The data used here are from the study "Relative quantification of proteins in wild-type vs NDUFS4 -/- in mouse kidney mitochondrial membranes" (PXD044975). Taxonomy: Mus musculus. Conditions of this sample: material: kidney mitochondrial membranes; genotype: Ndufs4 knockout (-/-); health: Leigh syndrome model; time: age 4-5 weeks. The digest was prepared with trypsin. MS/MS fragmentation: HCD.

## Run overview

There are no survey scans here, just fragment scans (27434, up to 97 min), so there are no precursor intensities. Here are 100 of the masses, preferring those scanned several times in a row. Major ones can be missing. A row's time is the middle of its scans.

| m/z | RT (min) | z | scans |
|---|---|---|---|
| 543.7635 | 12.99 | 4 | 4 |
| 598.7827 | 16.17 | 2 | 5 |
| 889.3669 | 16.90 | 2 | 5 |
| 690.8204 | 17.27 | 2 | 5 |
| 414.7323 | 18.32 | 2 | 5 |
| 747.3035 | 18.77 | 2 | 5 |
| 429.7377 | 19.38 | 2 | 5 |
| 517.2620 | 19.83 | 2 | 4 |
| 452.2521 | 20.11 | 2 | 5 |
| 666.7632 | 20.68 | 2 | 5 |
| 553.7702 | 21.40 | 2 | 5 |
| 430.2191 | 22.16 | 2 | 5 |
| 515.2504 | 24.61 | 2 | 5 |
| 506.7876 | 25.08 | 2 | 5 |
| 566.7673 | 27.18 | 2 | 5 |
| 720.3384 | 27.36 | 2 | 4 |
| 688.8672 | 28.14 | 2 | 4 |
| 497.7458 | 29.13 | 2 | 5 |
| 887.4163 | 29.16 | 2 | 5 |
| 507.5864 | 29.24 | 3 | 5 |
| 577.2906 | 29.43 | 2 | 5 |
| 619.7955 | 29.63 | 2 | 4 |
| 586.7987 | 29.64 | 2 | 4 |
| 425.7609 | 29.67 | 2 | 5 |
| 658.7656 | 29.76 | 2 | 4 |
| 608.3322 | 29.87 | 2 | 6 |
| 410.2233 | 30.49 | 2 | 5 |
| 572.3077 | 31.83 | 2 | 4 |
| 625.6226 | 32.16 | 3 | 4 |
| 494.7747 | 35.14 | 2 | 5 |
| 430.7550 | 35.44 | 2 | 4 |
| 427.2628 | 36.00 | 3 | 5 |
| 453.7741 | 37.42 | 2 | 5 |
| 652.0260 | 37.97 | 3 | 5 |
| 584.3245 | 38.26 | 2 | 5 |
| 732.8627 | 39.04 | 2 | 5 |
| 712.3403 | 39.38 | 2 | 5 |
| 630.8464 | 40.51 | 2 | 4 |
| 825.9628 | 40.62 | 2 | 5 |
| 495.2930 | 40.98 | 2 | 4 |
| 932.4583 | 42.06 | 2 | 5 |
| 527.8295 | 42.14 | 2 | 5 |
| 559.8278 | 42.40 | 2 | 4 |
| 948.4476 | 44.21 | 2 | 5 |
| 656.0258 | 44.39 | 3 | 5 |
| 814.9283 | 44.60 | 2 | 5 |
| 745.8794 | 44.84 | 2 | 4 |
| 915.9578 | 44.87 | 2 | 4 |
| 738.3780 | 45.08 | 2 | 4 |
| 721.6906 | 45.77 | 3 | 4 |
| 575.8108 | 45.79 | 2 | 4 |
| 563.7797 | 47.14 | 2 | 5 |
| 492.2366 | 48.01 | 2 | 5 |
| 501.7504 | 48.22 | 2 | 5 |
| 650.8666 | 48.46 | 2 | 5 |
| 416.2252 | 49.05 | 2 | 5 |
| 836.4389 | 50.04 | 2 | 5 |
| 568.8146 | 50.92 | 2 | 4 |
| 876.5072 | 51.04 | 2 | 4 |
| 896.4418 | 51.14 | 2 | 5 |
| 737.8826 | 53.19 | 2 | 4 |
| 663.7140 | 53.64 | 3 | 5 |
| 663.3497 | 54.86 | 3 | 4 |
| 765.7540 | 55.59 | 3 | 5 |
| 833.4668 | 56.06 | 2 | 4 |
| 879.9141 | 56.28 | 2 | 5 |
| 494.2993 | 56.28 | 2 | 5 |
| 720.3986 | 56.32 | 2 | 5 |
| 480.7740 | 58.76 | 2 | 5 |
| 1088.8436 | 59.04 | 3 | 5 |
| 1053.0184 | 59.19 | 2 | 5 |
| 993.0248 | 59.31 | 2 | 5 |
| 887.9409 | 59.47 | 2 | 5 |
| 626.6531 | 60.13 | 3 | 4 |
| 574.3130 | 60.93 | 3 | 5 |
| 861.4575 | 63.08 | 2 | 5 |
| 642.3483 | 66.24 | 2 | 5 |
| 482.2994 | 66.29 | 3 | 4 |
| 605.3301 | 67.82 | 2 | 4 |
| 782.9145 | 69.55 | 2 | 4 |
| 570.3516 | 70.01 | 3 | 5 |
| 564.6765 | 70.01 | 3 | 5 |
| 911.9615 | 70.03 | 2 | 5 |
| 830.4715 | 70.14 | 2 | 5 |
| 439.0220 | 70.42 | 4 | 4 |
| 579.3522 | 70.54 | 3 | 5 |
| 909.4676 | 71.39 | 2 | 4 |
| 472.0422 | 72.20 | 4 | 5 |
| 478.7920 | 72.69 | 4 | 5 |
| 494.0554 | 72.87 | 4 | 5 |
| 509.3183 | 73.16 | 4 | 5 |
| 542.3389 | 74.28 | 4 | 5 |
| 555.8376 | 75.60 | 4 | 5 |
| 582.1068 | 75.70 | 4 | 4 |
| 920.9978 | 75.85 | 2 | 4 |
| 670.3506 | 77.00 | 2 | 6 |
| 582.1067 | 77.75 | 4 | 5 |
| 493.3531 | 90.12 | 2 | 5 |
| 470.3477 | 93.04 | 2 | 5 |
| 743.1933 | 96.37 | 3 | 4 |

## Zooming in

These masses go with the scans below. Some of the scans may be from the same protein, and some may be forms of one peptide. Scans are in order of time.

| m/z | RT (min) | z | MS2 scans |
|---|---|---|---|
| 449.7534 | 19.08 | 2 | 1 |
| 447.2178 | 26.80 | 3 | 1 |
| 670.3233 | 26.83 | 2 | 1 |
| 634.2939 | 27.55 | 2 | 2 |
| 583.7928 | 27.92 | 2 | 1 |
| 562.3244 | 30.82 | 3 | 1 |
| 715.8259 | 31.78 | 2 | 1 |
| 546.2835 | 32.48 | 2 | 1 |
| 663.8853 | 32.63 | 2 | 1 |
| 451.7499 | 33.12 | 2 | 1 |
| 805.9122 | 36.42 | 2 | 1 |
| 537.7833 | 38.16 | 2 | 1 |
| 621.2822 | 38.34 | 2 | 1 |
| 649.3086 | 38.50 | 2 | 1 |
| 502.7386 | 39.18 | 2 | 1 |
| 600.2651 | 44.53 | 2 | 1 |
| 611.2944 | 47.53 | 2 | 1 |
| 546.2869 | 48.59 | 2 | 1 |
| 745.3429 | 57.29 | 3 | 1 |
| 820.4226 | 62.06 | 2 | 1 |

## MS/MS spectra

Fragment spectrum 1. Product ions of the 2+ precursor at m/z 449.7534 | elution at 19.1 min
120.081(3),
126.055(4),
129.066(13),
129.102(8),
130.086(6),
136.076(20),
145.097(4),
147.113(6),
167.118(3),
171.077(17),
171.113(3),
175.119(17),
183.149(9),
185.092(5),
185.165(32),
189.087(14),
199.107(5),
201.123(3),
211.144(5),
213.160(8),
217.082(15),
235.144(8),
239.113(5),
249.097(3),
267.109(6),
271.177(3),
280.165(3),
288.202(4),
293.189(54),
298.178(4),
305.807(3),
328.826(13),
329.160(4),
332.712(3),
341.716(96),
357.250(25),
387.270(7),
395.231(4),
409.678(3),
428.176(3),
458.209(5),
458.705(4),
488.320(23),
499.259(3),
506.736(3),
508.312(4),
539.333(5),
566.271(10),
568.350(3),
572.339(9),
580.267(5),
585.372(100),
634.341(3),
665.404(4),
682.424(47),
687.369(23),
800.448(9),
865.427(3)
Candidates:
- TDPPTVIR, very strong
Source protein: Low-density lipoprotein receptor-related protein 2 (Lrp2, A2ARV4)
Marked peaks: int(PT-CO) = 171.11, y1 = 175.12, int(VI-CO) = 185.17, a2 = 189.09, int(PT) = 199.11, int(TV) = 201.12, int(VI) = 213.16, b2 = 217.08, y2-NH3 = 271.18, int(PTV-H2O) = 280.17, y2 = 288.20, y5^2+ = 293.19, int(PTV) = 298.18, y6-H2O^2+ = 332.71, y6^2+ = 341.72, y3 = 387.27, int(PPTV) = 395.23, y4 = 488.32, int(PPTVI) = 508.31, y5-NH3 = 568.35, y5 = 585.37, y6-NH3 = 665.40, y6 = 682.42

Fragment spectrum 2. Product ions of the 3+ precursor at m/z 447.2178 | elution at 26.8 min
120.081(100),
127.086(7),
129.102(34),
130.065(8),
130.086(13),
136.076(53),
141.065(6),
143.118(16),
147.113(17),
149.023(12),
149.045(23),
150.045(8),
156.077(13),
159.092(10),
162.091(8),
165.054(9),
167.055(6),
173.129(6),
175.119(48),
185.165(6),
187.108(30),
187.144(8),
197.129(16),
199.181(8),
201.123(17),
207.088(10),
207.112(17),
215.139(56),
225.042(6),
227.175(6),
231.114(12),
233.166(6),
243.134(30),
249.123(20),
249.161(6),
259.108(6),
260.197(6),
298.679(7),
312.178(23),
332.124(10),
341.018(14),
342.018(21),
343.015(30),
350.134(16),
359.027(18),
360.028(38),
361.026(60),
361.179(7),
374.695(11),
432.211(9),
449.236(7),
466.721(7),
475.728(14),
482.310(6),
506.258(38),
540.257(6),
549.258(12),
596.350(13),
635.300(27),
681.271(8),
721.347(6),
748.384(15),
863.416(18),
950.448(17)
Candidates:
- IEFSDLEGHHR, very strong
Source protein: Low-density lipoprotein receptor-related protein 2 (Lrp2, A2ARV4)
Marked peaks: imm. F = 120.08, y1 = 175.12, a2 = 215.14, b2 = 243.13, y2 = 312.18, int(FSD-H2O) = 332.12, int(FSD) = 350.13, y6^2+ = 374.70, y7^2+ = 432.21, y3 = 449.24, y8-H2O^2+ = 466.72, y8^2+ = 475.73, y4 = 506.26, y9-H2O^2+ = 540.26, y9^2+ = 549.26, y5 = 635.30, y6 = 748.38, y7 = 863.42, y8 = 950.45

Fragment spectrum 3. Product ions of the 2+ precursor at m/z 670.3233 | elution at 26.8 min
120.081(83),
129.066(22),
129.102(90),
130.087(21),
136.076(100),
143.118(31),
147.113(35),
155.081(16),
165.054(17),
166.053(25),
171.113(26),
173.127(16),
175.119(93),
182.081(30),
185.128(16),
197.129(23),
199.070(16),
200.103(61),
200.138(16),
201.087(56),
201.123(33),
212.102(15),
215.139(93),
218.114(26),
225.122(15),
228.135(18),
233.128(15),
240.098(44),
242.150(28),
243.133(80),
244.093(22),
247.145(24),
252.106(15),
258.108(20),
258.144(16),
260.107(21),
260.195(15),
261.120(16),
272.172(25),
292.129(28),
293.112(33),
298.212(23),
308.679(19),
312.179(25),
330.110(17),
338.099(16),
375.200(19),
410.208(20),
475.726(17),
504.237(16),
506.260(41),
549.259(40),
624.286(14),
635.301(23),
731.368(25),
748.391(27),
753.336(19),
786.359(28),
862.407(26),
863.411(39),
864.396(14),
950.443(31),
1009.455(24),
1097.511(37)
The same neutral mass as scan 2, at another charge and at about the same time. The peaks in common include that scan's y2, y4, y5, y6, y7, y8, y8^2+ and y9^2+.
Candidates:
- IEFSDLEGHHR, very strong
Source protein: Low-density lipoprotein receptor-related protein 2 (Lrp2, A2ARV4)
Marked peaks: imm. F = 120.08, y1 = 175.12, a2 = 215.14, b2-H2O = 225.12, b2 = 243.13, y2 = 312.18, y8^2+ = 475.73, y4 = 506.26, y9^2+ = 549.26, y5 = 635.30, y6 = 748.39, y7 = 863.41, y8 = 950.44, y9 = 1097.51

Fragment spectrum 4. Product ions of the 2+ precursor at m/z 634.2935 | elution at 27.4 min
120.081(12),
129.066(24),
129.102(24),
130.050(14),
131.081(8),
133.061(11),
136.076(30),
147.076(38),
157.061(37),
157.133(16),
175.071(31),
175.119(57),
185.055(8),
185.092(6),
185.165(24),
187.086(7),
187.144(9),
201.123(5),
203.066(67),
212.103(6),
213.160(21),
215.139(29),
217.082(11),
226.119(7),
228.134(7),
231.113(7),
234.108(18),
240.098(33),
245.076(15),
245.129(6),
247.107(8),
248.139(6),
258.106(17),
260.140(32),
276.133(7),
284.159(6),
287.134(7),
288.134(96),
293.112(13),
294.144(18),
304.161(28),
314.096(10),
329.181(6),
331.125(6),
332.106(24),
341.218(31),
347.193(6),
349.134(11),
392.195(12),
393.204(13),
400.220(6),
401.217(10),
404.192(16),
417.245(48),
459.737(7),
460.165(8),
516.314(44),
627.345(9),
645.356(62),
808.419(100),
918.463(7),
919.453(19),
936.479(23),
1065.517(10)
Candidates:
- SDEQYEVIER, very strong
Source protein: Low-density lipoprotein receptor-related protein 2 (Lrp2, A2ARV4)
Marked peaks: imm. Y = 136.08, a2 = 175.07, y1 = 175.12, b2-H2O = 185.06, int(VI-CO) = 185.17, b2 = 203.07, int(VI) = 213.16, int(DE-CO) = 217.08, int(EQ-H2O) = 240.10, int(DE) = 245.08, int(EQ) = 258.11, y2-NH3 = 287.13, int(YE) = 293.11, y2 = 304.16, b3-H2O = 314.10, b3 = 332.11, y3-NH3 = 400.22, y3 = 417.25, y7-H2O^2+ = 459.74, b4 = 460.17, y4 = 516.31, y5-H2O = 627.35, y5 = 645.36, y6 = 808.42, y7-H2O = 918.46, y7-NH3 = 919.45, y7 = 936.48, y8 = 1065.52

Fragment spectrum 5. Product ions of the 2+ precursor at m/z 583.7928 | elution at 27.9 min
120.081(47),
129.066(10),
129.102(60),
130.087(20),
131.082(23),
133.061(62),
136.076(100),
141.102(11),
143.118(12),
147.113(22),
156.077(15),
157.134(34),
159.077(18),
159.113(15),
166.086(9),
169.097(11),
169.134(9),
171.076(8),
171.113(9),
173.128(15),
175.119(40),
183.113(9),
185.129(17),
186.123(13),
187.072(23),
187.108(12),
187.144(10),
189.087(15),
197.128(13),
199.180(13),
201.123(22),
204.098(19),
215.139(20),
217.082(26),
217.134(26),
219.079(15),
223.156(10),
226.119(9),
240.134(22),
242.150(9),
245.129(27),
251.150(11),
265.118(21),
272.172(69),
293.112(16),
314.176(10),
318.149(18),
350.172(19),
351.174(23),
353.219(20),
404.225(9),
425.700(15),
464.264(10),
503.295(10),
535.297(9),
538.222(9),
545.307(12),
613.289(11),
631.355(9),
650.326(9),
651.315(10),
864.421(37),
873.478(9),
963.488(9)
Candidates:
- NVLHADVDVAN, very strong
Source protein: Low-density lipoprotein receptor-related protein 2 (Lrp2, A2ARV4)
Marked peaks: y1 = 133.06, a2 = 186.12, y2-NH3 = 187.07, y2 = 204.10, b4 = 464.26, b5 = 535.30, b6 = 650.33, b8 = 864.42, b9 = 963.49

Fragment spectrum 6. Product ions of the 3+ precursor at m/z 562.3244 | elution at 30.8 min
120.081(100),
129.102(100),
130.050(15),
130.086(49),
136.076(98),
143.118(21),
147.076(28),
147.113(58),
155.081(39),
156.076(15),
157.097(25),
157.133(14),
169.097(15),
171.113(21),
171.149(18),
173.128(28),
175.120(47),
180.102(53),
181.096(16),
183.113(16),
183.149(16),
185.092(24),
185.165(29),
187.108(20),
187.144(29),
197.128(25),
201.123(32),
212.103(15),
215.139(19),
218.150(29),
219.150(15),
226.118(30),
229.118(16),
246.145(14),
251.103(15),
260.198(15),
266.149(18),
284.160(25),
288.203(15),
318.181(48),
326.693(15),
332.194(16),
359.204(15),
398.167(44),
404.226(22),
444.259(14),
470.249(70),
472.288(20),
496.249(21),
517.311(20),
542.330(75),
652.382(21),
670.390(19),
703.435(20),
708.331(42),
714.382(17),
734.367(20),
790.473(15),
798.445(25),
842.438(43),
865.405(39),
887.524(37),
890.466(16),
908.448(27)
Candidates:
- TTRLPTQPSGISTVVK, very strong
Source protein: Low-density lipoprotein receptor-related protein 2 (Lrp2, A2ARV4)
Marked peaks: y1-H2O = 129.10, y1-NH3 = 130.09, y1 = 147.11, y3^2+ = 173.13, b2-H2O = 185.09, y4-NH3^2+ = 215.14, b6-H2O^2+ = 326.69, b3 = 359.20, y9^2+ = 444.26, b4 = 472.29, b6-H2O = 652.38, b6 = 670.39, y7 = 703.44, y8 = 790.47, b7 = 798.45, y9 = 887.52

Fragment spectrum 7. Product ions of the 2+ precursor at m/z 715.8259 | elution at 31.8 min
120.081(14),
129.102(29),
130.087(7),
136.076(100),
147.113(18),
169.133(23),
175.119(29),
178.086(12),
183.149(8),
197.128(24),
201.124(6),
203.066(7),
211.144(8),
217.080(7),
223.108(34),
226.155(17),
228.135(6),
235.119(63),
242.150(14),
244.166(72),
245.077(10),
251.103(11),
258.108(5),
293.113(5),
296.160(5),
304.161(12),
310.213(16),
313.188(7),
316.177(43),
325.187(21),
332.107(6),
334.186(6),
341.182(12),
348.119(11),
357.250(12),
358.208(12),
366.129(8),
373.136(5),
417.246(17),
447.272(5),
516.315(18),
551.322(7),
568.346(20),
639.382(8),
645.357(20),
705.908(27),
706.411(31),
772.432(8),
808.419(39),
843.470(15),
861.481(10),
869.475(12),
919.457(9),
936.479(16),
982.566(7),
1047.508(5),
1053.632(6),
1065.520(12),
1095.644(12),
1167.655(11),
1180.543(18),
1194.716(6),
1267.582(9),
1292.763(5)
Compared with scan 4, the neutral mass is about 163.06 Da heavier. Recurring here: that scan's y1, y2, y3, y4, y5, y6, y7 and y8. Shifted by that mass: that scan's b2 to 366.13 (b3 here).
Candidates:
- YSDEQYEVIER, very strong
Source protein: Low-density lipoprotein receptor-related protein 2 (Lrp2, A2ARV4)
Marked peaks: imm. Y = 136.08, y1 = 175.12, a2 = 223.11, b2 = 251.10, y2 = 304.16, int(SDE) = 332.11, b3-H2O = 348.12, b3 = 366.13, int(DEQ) = 373.14, y3 = 417.25, y4 = 516.32, y5 = 645.36, y6 = 808.42, y7-NH3 = 919.46, y7 = 936.48, y8-H2O = 1047.51, y8 = 1065.52, y9 = 1180.54, y10 = 1267.58

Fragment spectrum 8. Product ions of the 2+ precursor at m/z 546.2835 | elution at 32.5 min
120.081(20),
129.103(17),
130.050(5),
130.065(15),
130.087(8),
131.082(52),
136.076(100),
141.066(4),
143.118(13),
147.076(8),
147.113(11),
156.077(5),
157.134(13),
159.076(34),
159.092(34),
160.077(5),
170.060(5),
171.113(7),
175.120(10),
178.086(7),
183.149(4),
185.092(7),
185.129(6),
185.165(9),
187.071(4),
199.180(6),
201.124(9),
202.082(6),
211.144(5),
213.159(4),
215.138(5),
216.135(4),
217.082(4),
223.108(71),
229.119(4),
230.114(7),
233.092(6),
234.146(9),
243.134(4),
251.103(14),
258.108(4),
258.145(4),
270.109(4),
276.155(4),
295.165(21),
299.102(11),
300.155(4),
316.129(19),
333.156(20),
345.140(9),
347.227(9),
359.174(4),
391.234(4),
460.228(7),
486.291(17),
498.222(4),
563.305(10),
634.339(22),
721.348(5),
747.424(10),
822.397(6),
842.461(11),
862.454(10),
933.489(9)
Candidates:
- SAADIASELSK, very strong
Source protein: Dimethylaniline monooxygenase [N-oxide-forming] 2 (Fmo2, Q8K2I3)
Marked peaks: y1-H2O = 129.10, y1-NH3 = 130.09, a2 = 131.08, b2-H2O = 141.07, y1 = 147.11, b2 = 159.08, b2 isotope = 160.08, y2-H2O = 216.14, b3 = 230.11, y2 = 234.15, int(AAD) = 258.11, int(ADI) = 300.16, b4 = 345.14, y3 = 347.23, y5 = 563.31, y6 = 634.34, y7 = 747.42, y8 = 862.45, y9 = 933.49

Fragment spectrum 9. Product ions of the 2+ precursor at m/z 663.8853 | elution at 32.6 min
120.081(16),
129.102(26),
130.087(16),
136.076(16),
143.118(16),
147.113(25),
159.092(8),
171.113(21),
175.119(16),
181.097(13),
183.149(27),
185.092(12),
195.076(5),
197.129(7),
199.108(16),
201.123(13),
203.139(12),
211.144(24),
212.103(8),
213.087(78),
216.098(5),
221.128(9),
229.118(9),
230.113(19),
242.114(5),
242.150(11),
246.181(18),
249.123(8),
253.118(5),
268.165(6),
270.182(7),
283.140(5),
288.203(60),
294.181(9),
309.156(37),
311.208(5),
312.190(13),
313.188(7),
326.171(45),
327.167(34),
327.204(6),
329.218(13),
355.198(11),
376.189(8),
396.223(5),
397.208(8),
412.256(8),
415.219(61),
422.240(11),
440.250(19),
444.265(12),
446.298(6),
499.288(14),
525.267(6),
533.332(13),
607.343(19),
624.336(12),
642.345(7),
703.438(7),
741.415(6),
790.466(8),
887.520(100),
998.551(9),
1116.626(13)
Compared with scan 6, this peptide measures about 358.20 Da lighter. The peaks in common include that scan's y1, y7, y8, y9 and y9^2+. Moved by the same mass: that scan's b6 to 312.19 (b3 here), b7 to 440.25 (b4 here).
Candidates:
- LPTQPSGISTVVK, very strong
Source protein: Low-density lipoprotein receptor-related protein 2 (Lrp2, A2ARV4)
Marked peaks: y1-H2O = 129.10, y1-NH3 = 130.09, y1 = 147.11, a2 = 183.15, b2 = 211.14, int(PSG) = 242.11, y2 = 246.18, b3-H2O = 294.18, int(PTQ-H2O) = 309.16, b3 = 312.19, int(PTQ) = 327.17, int(PSGI) = 355.20, a4 = 412.26, b4-H2O = 422.24, b4 = 440.25, y9^2+ = 444.27, y4 = 446.30, y10-H2O^2+ = 499.29, y5 = 533.33, y12^2+ = 607.34, b6 = 624.34, y7 = 703.44, y8 = 790.47, y9 = 887.52, y10-NH3 = 998.55, y11 = 1116.63

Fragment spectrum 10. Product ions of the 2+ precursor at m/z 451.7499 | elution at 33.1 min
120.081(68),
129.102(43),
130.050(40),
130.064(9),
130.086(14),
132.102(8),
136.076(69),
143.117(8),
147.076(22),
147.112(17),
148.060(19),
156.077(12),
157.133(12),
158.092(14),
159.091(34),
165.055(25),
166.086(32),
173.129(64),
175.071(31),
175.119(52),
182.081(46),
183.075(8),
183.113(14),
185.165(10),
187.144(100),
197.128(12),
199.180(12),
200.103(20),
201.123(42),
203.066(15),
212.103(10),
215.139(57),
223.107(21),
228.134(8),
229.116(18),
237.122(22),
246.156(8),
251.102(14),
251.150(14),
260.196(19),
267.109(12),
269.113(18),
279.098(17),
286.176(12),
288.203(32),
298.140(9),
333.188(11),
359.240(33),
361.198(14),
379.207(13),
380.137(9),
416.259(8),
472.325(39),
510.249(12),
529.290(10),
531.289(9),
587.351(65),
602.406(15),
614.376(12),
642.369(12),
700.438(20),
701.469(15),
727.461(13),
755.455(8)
Candidates:
- DSLDIIAR, very strong
Source protein: Low-density lipoprotein receptor-related protein 2 (Lrp2, A2ARV4)
Marked peaks: y1-NH3 = 158.09, a2 = 175.07, y1 = 175.12, b2 = 203.07, y2 = 246.16, b3-H2O = 298.14, y3 = 359.24, y4 = 472.33, y5 = 587.35, y6 = 700.44

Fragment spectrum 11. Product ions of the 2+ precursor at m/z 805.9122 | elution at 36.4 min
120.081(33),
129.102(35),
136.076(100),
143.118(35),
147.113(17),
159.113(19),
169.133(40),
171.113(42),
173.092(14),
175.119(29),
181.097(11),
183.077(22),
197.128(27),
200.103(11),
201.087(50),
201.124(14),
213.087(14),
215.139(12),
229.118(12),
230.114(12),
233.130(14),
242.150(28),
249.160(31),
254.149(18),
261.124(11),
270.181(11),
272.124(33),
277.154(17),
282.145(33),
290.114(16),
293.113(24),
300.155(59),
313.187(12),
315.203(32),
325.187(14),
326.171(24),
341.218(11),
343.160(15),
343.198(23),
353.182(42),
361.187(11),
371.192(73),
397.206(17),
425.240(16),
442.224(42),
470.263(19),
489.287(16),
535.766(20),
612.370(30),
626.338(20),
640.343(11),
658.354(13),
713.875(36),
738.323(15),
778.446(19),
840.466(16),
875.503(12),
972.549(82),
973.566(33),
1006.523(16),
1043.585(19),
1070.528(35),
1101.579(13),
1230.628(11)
Candidates:
- EAVAVAPPPS(ph)PSLPAK, strong
Source protein: Low-density lipoprotein receptor-related protein 2 (Lrp2, A2ARV4)
Marked peaks: y1-H2O = 129.10, y1 = 147.11, a2 = 173.09, b2-H2O = 183.08, b2 = 201.09, y2-NH3 = 201.12, int(AVA) = 242.15, int(VAV) = 270.18, b3-H2O = 282.15, b3 = 300.16, y3 = 315.20, int(AVAV) = 341.22, a4 = 343.20, b4-H2O = 353.18, b4 = 371.19, b5 = 470.26, y10^2+ = 535.77, y6 = 612.37, y8-H3PO4 = 778.45, y9-H3PO4 = 875.50, y10-H3PO4 = 972.55, y11-H3PO4 = 1043.59, y10 = 1070.53

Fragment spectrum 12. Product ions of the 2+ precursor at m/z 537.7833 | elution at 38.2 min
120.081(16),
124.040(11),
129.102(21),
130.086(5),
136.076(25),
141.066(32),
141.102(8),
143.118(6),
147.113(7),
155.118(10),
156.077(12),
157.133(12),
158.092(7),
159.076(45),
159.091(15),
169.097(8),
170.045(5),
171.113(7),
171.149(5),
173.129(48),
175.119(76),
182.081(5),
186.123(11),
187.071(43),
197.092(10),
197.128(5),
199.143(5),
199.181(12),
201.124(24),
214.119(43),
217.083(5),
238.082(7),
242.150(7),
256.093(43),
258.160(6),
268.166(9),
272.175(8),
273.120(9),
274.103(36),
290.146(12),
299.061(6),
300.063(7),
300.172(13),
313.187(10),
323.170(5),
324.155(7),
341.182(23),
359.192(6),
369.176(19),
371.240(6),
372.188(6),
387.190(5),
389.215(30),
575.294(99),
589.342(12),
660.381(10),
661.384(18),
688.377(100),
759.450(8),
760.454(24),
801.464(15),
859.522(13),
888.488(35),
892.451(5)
Candidates:
- GESIIWVDR, very strong
Source protein: Low-density lipoprotein receptor-related protein 2 (Lrp2, A2ARV4)
Marked peaks: y1-NH3 = 158.09, a2 = 159.08, imm. W = 159.09, int(SI-CO) = 173.13, y1 = 175.12, b2 = 187.07, int(SI) = 201.12, int(ES) = 217.08, b3-H2O = 256.09, int(IW-CO) = 272.18, y2-NH3 = 273.12, b3 = 274.10, y2 = 290.15, int(IW) = 300.17, a4 = 359.19, b4-H2O = 369.18, y3-NH3 = 372.19, b4 = 387.19, y3 = 389.22, y4 = 575.29, y5 = 688.38, y6 = 801.46, y7 = 888.49

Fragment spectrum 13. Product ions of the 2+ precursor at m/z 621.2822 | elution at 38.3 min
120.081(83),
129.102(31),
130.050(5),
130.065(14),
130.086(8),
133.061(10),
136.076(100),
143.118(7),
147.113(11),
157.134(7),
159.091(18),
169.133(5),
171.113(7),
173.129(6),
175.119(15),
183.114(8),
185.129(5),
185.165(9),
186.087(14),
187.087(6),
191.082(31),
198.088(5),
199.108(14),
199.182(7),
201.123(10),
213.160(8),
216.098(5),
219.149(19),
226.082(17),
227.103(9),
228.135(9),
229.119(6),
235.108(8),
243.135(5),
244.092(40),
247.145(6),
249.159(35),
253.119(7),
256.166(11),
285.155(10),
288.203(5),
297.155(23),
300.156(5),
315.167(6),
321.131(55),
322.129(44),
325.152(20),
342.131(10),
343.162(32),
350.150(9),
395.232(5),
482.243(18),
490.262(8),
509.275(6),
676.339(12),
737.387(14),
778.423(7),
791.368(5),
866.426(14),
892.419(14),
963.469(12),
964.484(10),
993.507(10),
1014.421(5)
Candidates:
- YWTDWGTNAK, strong
Source protein: Low-density lipoprotein receptor-related protein 2 (Lrp2, A2ARV4)
Marked peaks: y1-H2O = 129.10, y1-NH3 = 130.09, imm. Y = 136.08, y1 = 147.11, imm. W = 159.09, y2-NH3 = 201.12, y3-NH3 = 315.17, b2 = 350.15, y5 = 490.26, y6 = 676.34, y7 = 791.37, y8 = 892.42

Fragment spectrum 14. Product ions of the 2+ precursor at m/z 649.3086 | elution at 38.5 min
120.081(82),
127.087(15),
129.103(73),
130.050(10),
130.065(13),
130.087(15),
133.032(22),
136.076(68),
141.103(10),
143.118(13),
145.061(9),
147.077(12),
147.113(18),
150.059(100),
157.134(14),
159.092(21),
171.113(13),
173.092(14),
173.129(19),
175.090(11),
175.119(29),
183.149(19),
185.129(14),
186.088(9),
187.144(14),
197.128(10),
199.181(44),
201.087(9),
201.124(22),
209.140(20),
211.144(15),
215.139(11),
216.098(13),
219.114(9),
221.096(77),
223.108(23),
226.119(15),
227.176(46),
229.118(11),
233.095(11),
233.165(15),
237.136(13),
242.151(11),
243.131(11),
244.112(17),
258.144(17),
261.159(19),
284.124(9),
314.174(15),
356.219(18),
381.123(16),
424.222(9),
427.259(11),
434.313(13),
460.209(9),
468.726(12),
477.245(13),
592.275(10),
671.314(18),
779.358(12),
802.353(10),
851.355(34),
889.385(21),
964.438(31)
Candidates:
- ANKYDGSDLIAM, very strong
Source protein: Low-density lipoprotein receptor-related protein 2 (Lrp2, A2ARV4)
Marked peaks: imm. Y = 136.08, y1 = 150.06, b2 = 186.09, y2 = 221.10, b4 = 477.25, b5 = 592.28, b8 = 851.36, b9 = 964.44

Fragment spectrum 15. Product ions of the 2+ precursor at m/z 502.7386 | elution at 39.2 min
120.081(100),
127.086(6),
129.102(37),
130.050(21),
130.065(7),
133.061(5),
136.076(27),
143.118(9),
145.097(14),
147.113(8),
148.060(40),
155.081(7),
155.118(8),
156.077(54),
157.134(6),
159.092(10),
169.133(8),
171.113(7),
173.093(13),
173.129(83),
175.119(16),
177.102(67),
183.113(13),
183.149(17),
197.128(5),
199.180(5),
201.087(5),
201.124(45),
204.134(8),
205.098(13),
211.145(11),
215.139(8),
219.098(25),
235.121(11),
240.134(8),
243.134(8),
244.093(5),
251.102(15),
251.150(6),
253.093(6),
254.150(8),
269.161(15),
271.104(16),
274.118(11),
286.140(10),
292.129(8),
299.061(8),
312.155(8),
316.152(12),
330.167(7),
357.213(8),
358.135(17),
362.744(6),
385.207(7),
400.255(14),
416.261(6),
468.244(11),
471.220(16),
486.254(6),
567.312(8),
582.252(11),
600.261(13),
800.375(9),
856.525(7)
Candidates:
- GFSLELSDH, very strong
Source protein: Low-density lipoprotein receptor-related protein 2 (Lrp2, A2ARV4)
Marked peaks: imm. F = 120.08, y1 = 156.08, a2 = 177.10, b2 = 205.10, y2-H2O = 253.09, y2 = 271.10, b3-H2O = 274.12, b3 = 292.13, int(SLE-H2O) = 312.16, int(LSD) = 316.15, int(SLE) = 330.17, y3 = 358.14, y4 = 471.22, y5-H2O = 582.25, y5 = 600.26, y7 = 800.38

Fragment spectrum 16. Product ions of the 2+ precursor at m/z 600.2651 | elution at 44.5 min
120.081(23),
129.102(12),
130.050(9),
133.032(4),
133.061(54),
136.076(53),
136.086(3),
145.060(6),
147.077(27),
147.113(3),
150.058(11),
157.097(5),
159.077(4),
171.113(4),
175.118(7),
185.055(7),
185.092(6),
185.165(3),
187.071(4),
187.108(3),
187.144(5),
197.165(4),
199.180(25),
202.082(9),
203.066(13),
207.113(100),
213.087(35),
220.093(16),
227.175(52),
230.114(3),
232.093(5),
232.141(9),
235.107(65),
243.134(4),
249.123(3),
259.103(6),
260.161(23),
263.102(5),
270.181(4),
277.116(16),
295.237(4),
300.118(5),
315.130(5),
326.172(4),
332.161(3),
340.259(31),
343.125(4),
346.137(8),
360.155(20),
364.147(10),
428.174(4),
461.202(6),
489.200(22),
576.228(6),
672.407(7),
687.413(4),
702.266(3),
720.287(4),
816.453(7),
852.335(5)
Candidates:
- AYLPDFESGSN, very strong
Source protein: Low-density lipoprotein receptor-related protein 2 (Lrp2, A2ARV4)
Marked peaks: imm. F = 120.08, y1 = 133.06, imm. Y = 136.08, int(SG) = 145.06, int(PD-CO) = 185.09, y2-H2O = 202.08, y2-NH3 = 203.07, a2 = 207.11, int(PD) = 213.09, y2 = 220.09, int(SGS) = 232.09, b2 = 235.11, y3-H2O = 259.10, int(DF) = 263.10, y3 = 277.12, int(LPD) = 326.17, y4-H2O = 346.14, int(PDF) = 360.16, y4 = 364.15, int(PDFE) = 489.20, int(PDFES) = 576.23, y8 = 852.34

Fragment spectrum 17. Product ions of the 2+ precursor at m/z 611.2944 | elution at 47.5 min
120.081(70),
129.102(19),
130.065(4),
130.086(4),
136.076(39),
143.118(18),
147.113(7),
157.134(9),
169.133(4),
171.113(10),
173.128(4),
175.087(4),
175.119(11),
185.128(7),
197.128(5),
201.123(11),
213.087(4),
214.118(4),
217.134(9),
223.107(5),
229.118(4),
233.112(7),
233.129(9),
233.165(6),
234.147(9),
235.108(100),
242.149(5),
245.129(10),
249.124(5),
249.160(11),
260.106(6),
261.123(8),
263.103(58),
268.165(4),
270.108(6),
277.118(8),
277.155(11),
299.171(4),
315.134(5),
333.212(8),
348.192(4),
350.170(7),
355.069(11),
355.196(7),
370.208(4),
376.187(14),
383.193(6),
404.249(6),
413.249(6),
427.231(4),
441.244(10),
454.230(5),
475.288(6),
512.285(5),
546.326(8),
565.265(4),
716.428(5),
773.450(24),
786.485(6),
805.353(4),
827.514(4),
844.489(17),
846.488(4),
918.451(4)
Candidates:
- YLMQPDGLAVD, very weak
Source protein: Low-density lipoprotein receptor-related protein 2 (Lrp2, A2ARV4), if the peptide is right
Marked peaks: imm. Y = 136.08, y2 = 233.11, a2 = 249.16, b2 = 277.16, b7 = 805.35, b8 = 918.45

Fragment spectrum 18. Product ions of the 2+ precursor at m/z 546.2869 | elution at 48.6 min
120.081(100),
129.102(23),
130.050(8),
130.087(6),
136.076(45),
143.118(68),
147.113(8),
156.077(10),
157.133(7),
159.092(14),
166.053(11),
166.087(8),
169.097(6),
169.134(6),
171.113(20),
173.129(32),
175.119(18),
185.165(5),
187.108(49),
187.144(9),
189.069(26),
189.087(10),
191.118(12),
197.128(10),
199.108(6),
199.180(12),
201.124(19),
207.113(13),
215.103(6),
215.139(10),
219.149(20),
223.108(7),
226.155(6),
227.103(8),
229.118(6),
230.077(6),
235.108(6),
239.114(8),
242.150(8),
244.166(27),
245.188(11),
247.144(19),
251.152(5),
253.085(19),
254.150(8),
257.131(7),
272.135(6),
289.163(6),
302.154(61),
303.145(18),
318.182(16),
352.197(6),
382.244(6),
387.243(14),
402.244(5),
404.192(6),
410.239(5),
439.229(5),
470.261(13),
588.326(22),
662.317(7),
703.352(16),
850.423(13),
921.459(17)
Candidates:
- GIAFDWINR, very strong
Source protein: Low-density lipoprotein receptor-related protein 2 (Lrp2, A2ARV4)
Marked peaks: imm. F = 120.08, a2 = 143.12, imm. W = 159.09, b2 = 171.11, y1 = 175.12, b3 = 242.15, y2-NH3 = 272.14, y2 = 289.16, y3 = 402.24, y4 = 588.33, y5 = 703.35, y6 = 850.42, y7 = 921.46

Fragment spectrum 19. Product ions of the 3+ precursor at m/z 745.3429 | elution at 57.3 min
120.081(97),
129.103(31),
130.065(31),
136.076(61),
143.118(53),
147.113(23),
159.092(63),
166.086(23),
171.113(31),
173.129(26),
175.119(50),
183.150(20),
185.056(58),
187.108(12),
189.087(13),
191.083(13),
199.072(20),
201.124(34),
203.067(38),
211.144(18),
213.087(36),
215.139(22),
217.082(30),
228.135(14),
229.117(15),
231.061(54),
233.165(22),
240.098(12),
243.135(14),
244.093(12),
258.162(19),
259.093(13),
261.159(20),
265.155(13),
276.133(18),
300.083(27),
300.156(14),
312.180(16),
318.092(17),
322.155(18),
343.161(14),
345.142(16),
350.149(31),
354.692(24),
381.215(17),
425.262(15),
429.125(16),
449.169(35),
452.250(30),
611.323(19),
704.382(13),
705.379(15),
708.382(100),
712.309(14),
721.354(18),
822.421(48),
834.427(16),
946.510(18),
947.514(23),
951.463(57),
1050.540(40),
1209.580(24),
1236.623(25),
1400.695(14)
Candidates:
- DDSEQFIYWVENPGEIHR, very strong
Source protein: Low-density lipoprotein receptor-related protein 2 (Lrp2, A2ARV4)
Marked peaks: imm. F = 120.08, imm. Y = 136.08, imm. W = 159.09, y1 = 175.12, int(SE-CO) = 189.09, int(SE-H2O) = 199.07, int(VE-CO) = 201.12, a2 = 203.07, int(EI-CO) = 215.14, int(SE) = 217.08, int(VE) = 229.12, b2 = 231.06, int(FI-CO) = 233.17, int(EI) = 243.14, int(EN) = 244.09, int(FI) = 261.16, int(QF) = 276.13, b3-H2O = 300.08, int(GEI) = 300.16, y2 = 312.18, b3 = 318.09, int(YW-CO) = 322.16, int(VEN) = 343.16, int(SEQ) = 345.14, int(YW) = 350.15, y6^2+ = 354.69, y3 = 425.26, b4-H2O = 429.13, y5 = 611.32, y6 = 708.38, y7 = 822.42, y8 = 951.46, y9 = 1050.54, y10 = 1236.62

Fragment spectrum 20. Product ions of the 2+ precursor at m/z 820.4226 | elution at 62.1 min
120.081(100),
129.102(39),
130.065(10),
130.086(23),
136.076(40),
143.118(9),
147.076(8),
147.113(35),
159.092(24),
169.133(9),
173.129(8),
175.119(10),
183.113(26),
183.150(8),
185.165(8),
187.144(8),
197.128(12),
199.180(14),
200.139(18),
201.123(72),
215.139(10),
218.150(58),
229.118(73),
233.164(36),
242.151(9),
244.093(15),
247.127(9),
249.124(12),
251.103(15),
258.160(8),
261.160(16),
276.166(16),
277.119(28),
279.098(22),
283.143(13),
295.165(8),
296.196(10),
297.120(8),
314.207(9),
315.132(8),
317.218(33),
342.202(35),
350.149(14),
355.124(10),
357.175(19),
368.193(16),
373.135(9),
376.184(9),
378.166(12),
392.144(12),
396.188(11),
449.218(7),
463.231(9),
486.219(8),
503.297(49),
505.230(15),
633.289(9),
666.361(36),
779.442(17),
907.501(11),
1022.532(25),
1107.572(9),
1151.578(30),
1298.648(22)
Candidates:
- LDIFEDQLYWVAK, very strong
Source protein: Low-density lipoprotein receptor-related protein 2 (Lrp2, A2ARV4)
Marked peaks: imm. F = 120.08, y1-H2O = 129.10, y1-NH3 = 130.09, imm. Y = 136.08, y1 = 147.11, imm. W = 159.09, y2-H2O = 200.14, a2 = 201.12, y2 = 218.15, b2 = 229.12, int(IF-CO) = 233.16, int(QL) = 242.15, int(DQ) = 244.09, int(FE-CO) = 249.12, int(IF) = 261.16, int(FE) = 277.12, a3 = 314.21, y3 = 317.22, b3 = 342.20, int(YW) = 350.15, int(EDQ-H2O) = 355.12, int(DQL) = 357.18, int(EDQ) = 373.14, int(DIF) = 376.18, int(FED) = 392.14, int(YWV) = 449.22, int(LYW) = 463.23, int(EDQL) = 486.22, y4 = 503.30, int(DIFE) = 505.23, y5 = 666.36, y6 = 779.44, y7 = 907.50, y8 = 1022.53, y9 = 1151.58, y10 = 1298.65

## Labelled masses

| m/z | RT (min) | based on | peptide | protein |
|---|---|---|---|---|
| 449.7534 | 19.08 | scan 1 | TDPPTVIR | Lrp2 |
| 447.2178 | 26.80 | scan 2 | IEFSDLEGHHR | Lrp2 |
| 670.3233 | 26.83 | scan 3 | IEFSDLEGHHR | Lrp2 |
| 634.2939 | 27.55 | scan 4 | SDEQYEVIER | Lrp2 |
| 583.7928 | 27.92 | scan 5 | NVLHADVDVAN | Lrp2 |
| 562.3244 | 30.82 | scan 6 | TTRLPTQPSGISTVVK | Lrp2 |
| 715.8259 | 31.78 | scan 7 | YSDEQYEVIER | Lrp2 |
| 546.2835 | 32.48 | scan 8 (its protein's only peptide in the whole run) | SAADIASELSK | Fmo2 (rests on one peptide) |
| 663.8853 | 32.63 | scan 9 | LPTQPSGISTVVK | Lrp2 |
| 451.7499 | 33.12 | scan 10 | DSLDIIAR | Lrp2 |
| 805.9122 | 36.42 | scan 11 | EAVAVAPPPS(ph)PSLPAK | Lrp2 |
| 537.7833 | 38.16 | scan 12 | GESIIWVDR | Lrp2 |
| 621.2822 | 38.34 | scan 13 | YWTDWGTNAK | Lrp2 |
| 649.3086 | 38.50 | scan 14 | ANKYDGSDLIAM | Lrp2 |
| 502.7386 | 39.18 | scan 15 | GFSLELSDH | Lrp2 |
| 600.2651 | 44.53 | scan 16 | AYLPDFESGSN | Lrp2 |
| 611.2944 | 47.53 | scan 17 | YLMQPDGLAVD (only a guess) | Lrp2, if the peptide is right |
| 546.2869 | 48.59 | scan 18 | GIAFDWINR | Lrp2 |
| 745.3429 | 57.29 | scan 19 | DDSEQFIYWVENPGEIHR | Lrp2 |
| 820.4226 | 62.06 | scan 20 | LDIFEDQLYWVAK | Lrp2 |

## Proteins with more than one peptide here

- Scans 1, 2, 3, 4, 5, 6, 7, 9, 10, 11, 12, 13, 14, 15, 16, 18, 19 and 20: 17 peptides of Low-density lipoprotein receptor-related protein 2 (Lrp2, A2ARV4). These scans cover residues 1787-1804, 1976-1986, 2076-2084, 2097-2107, 2254-2261, 2288-2296, 2311-2318, 2471-2479, 2523-2532, 2619-2646, 3391-3401, 4120-4130, 4279-4291 and 4615-4630 of its 4660 residues. Scan 17 may belong here too.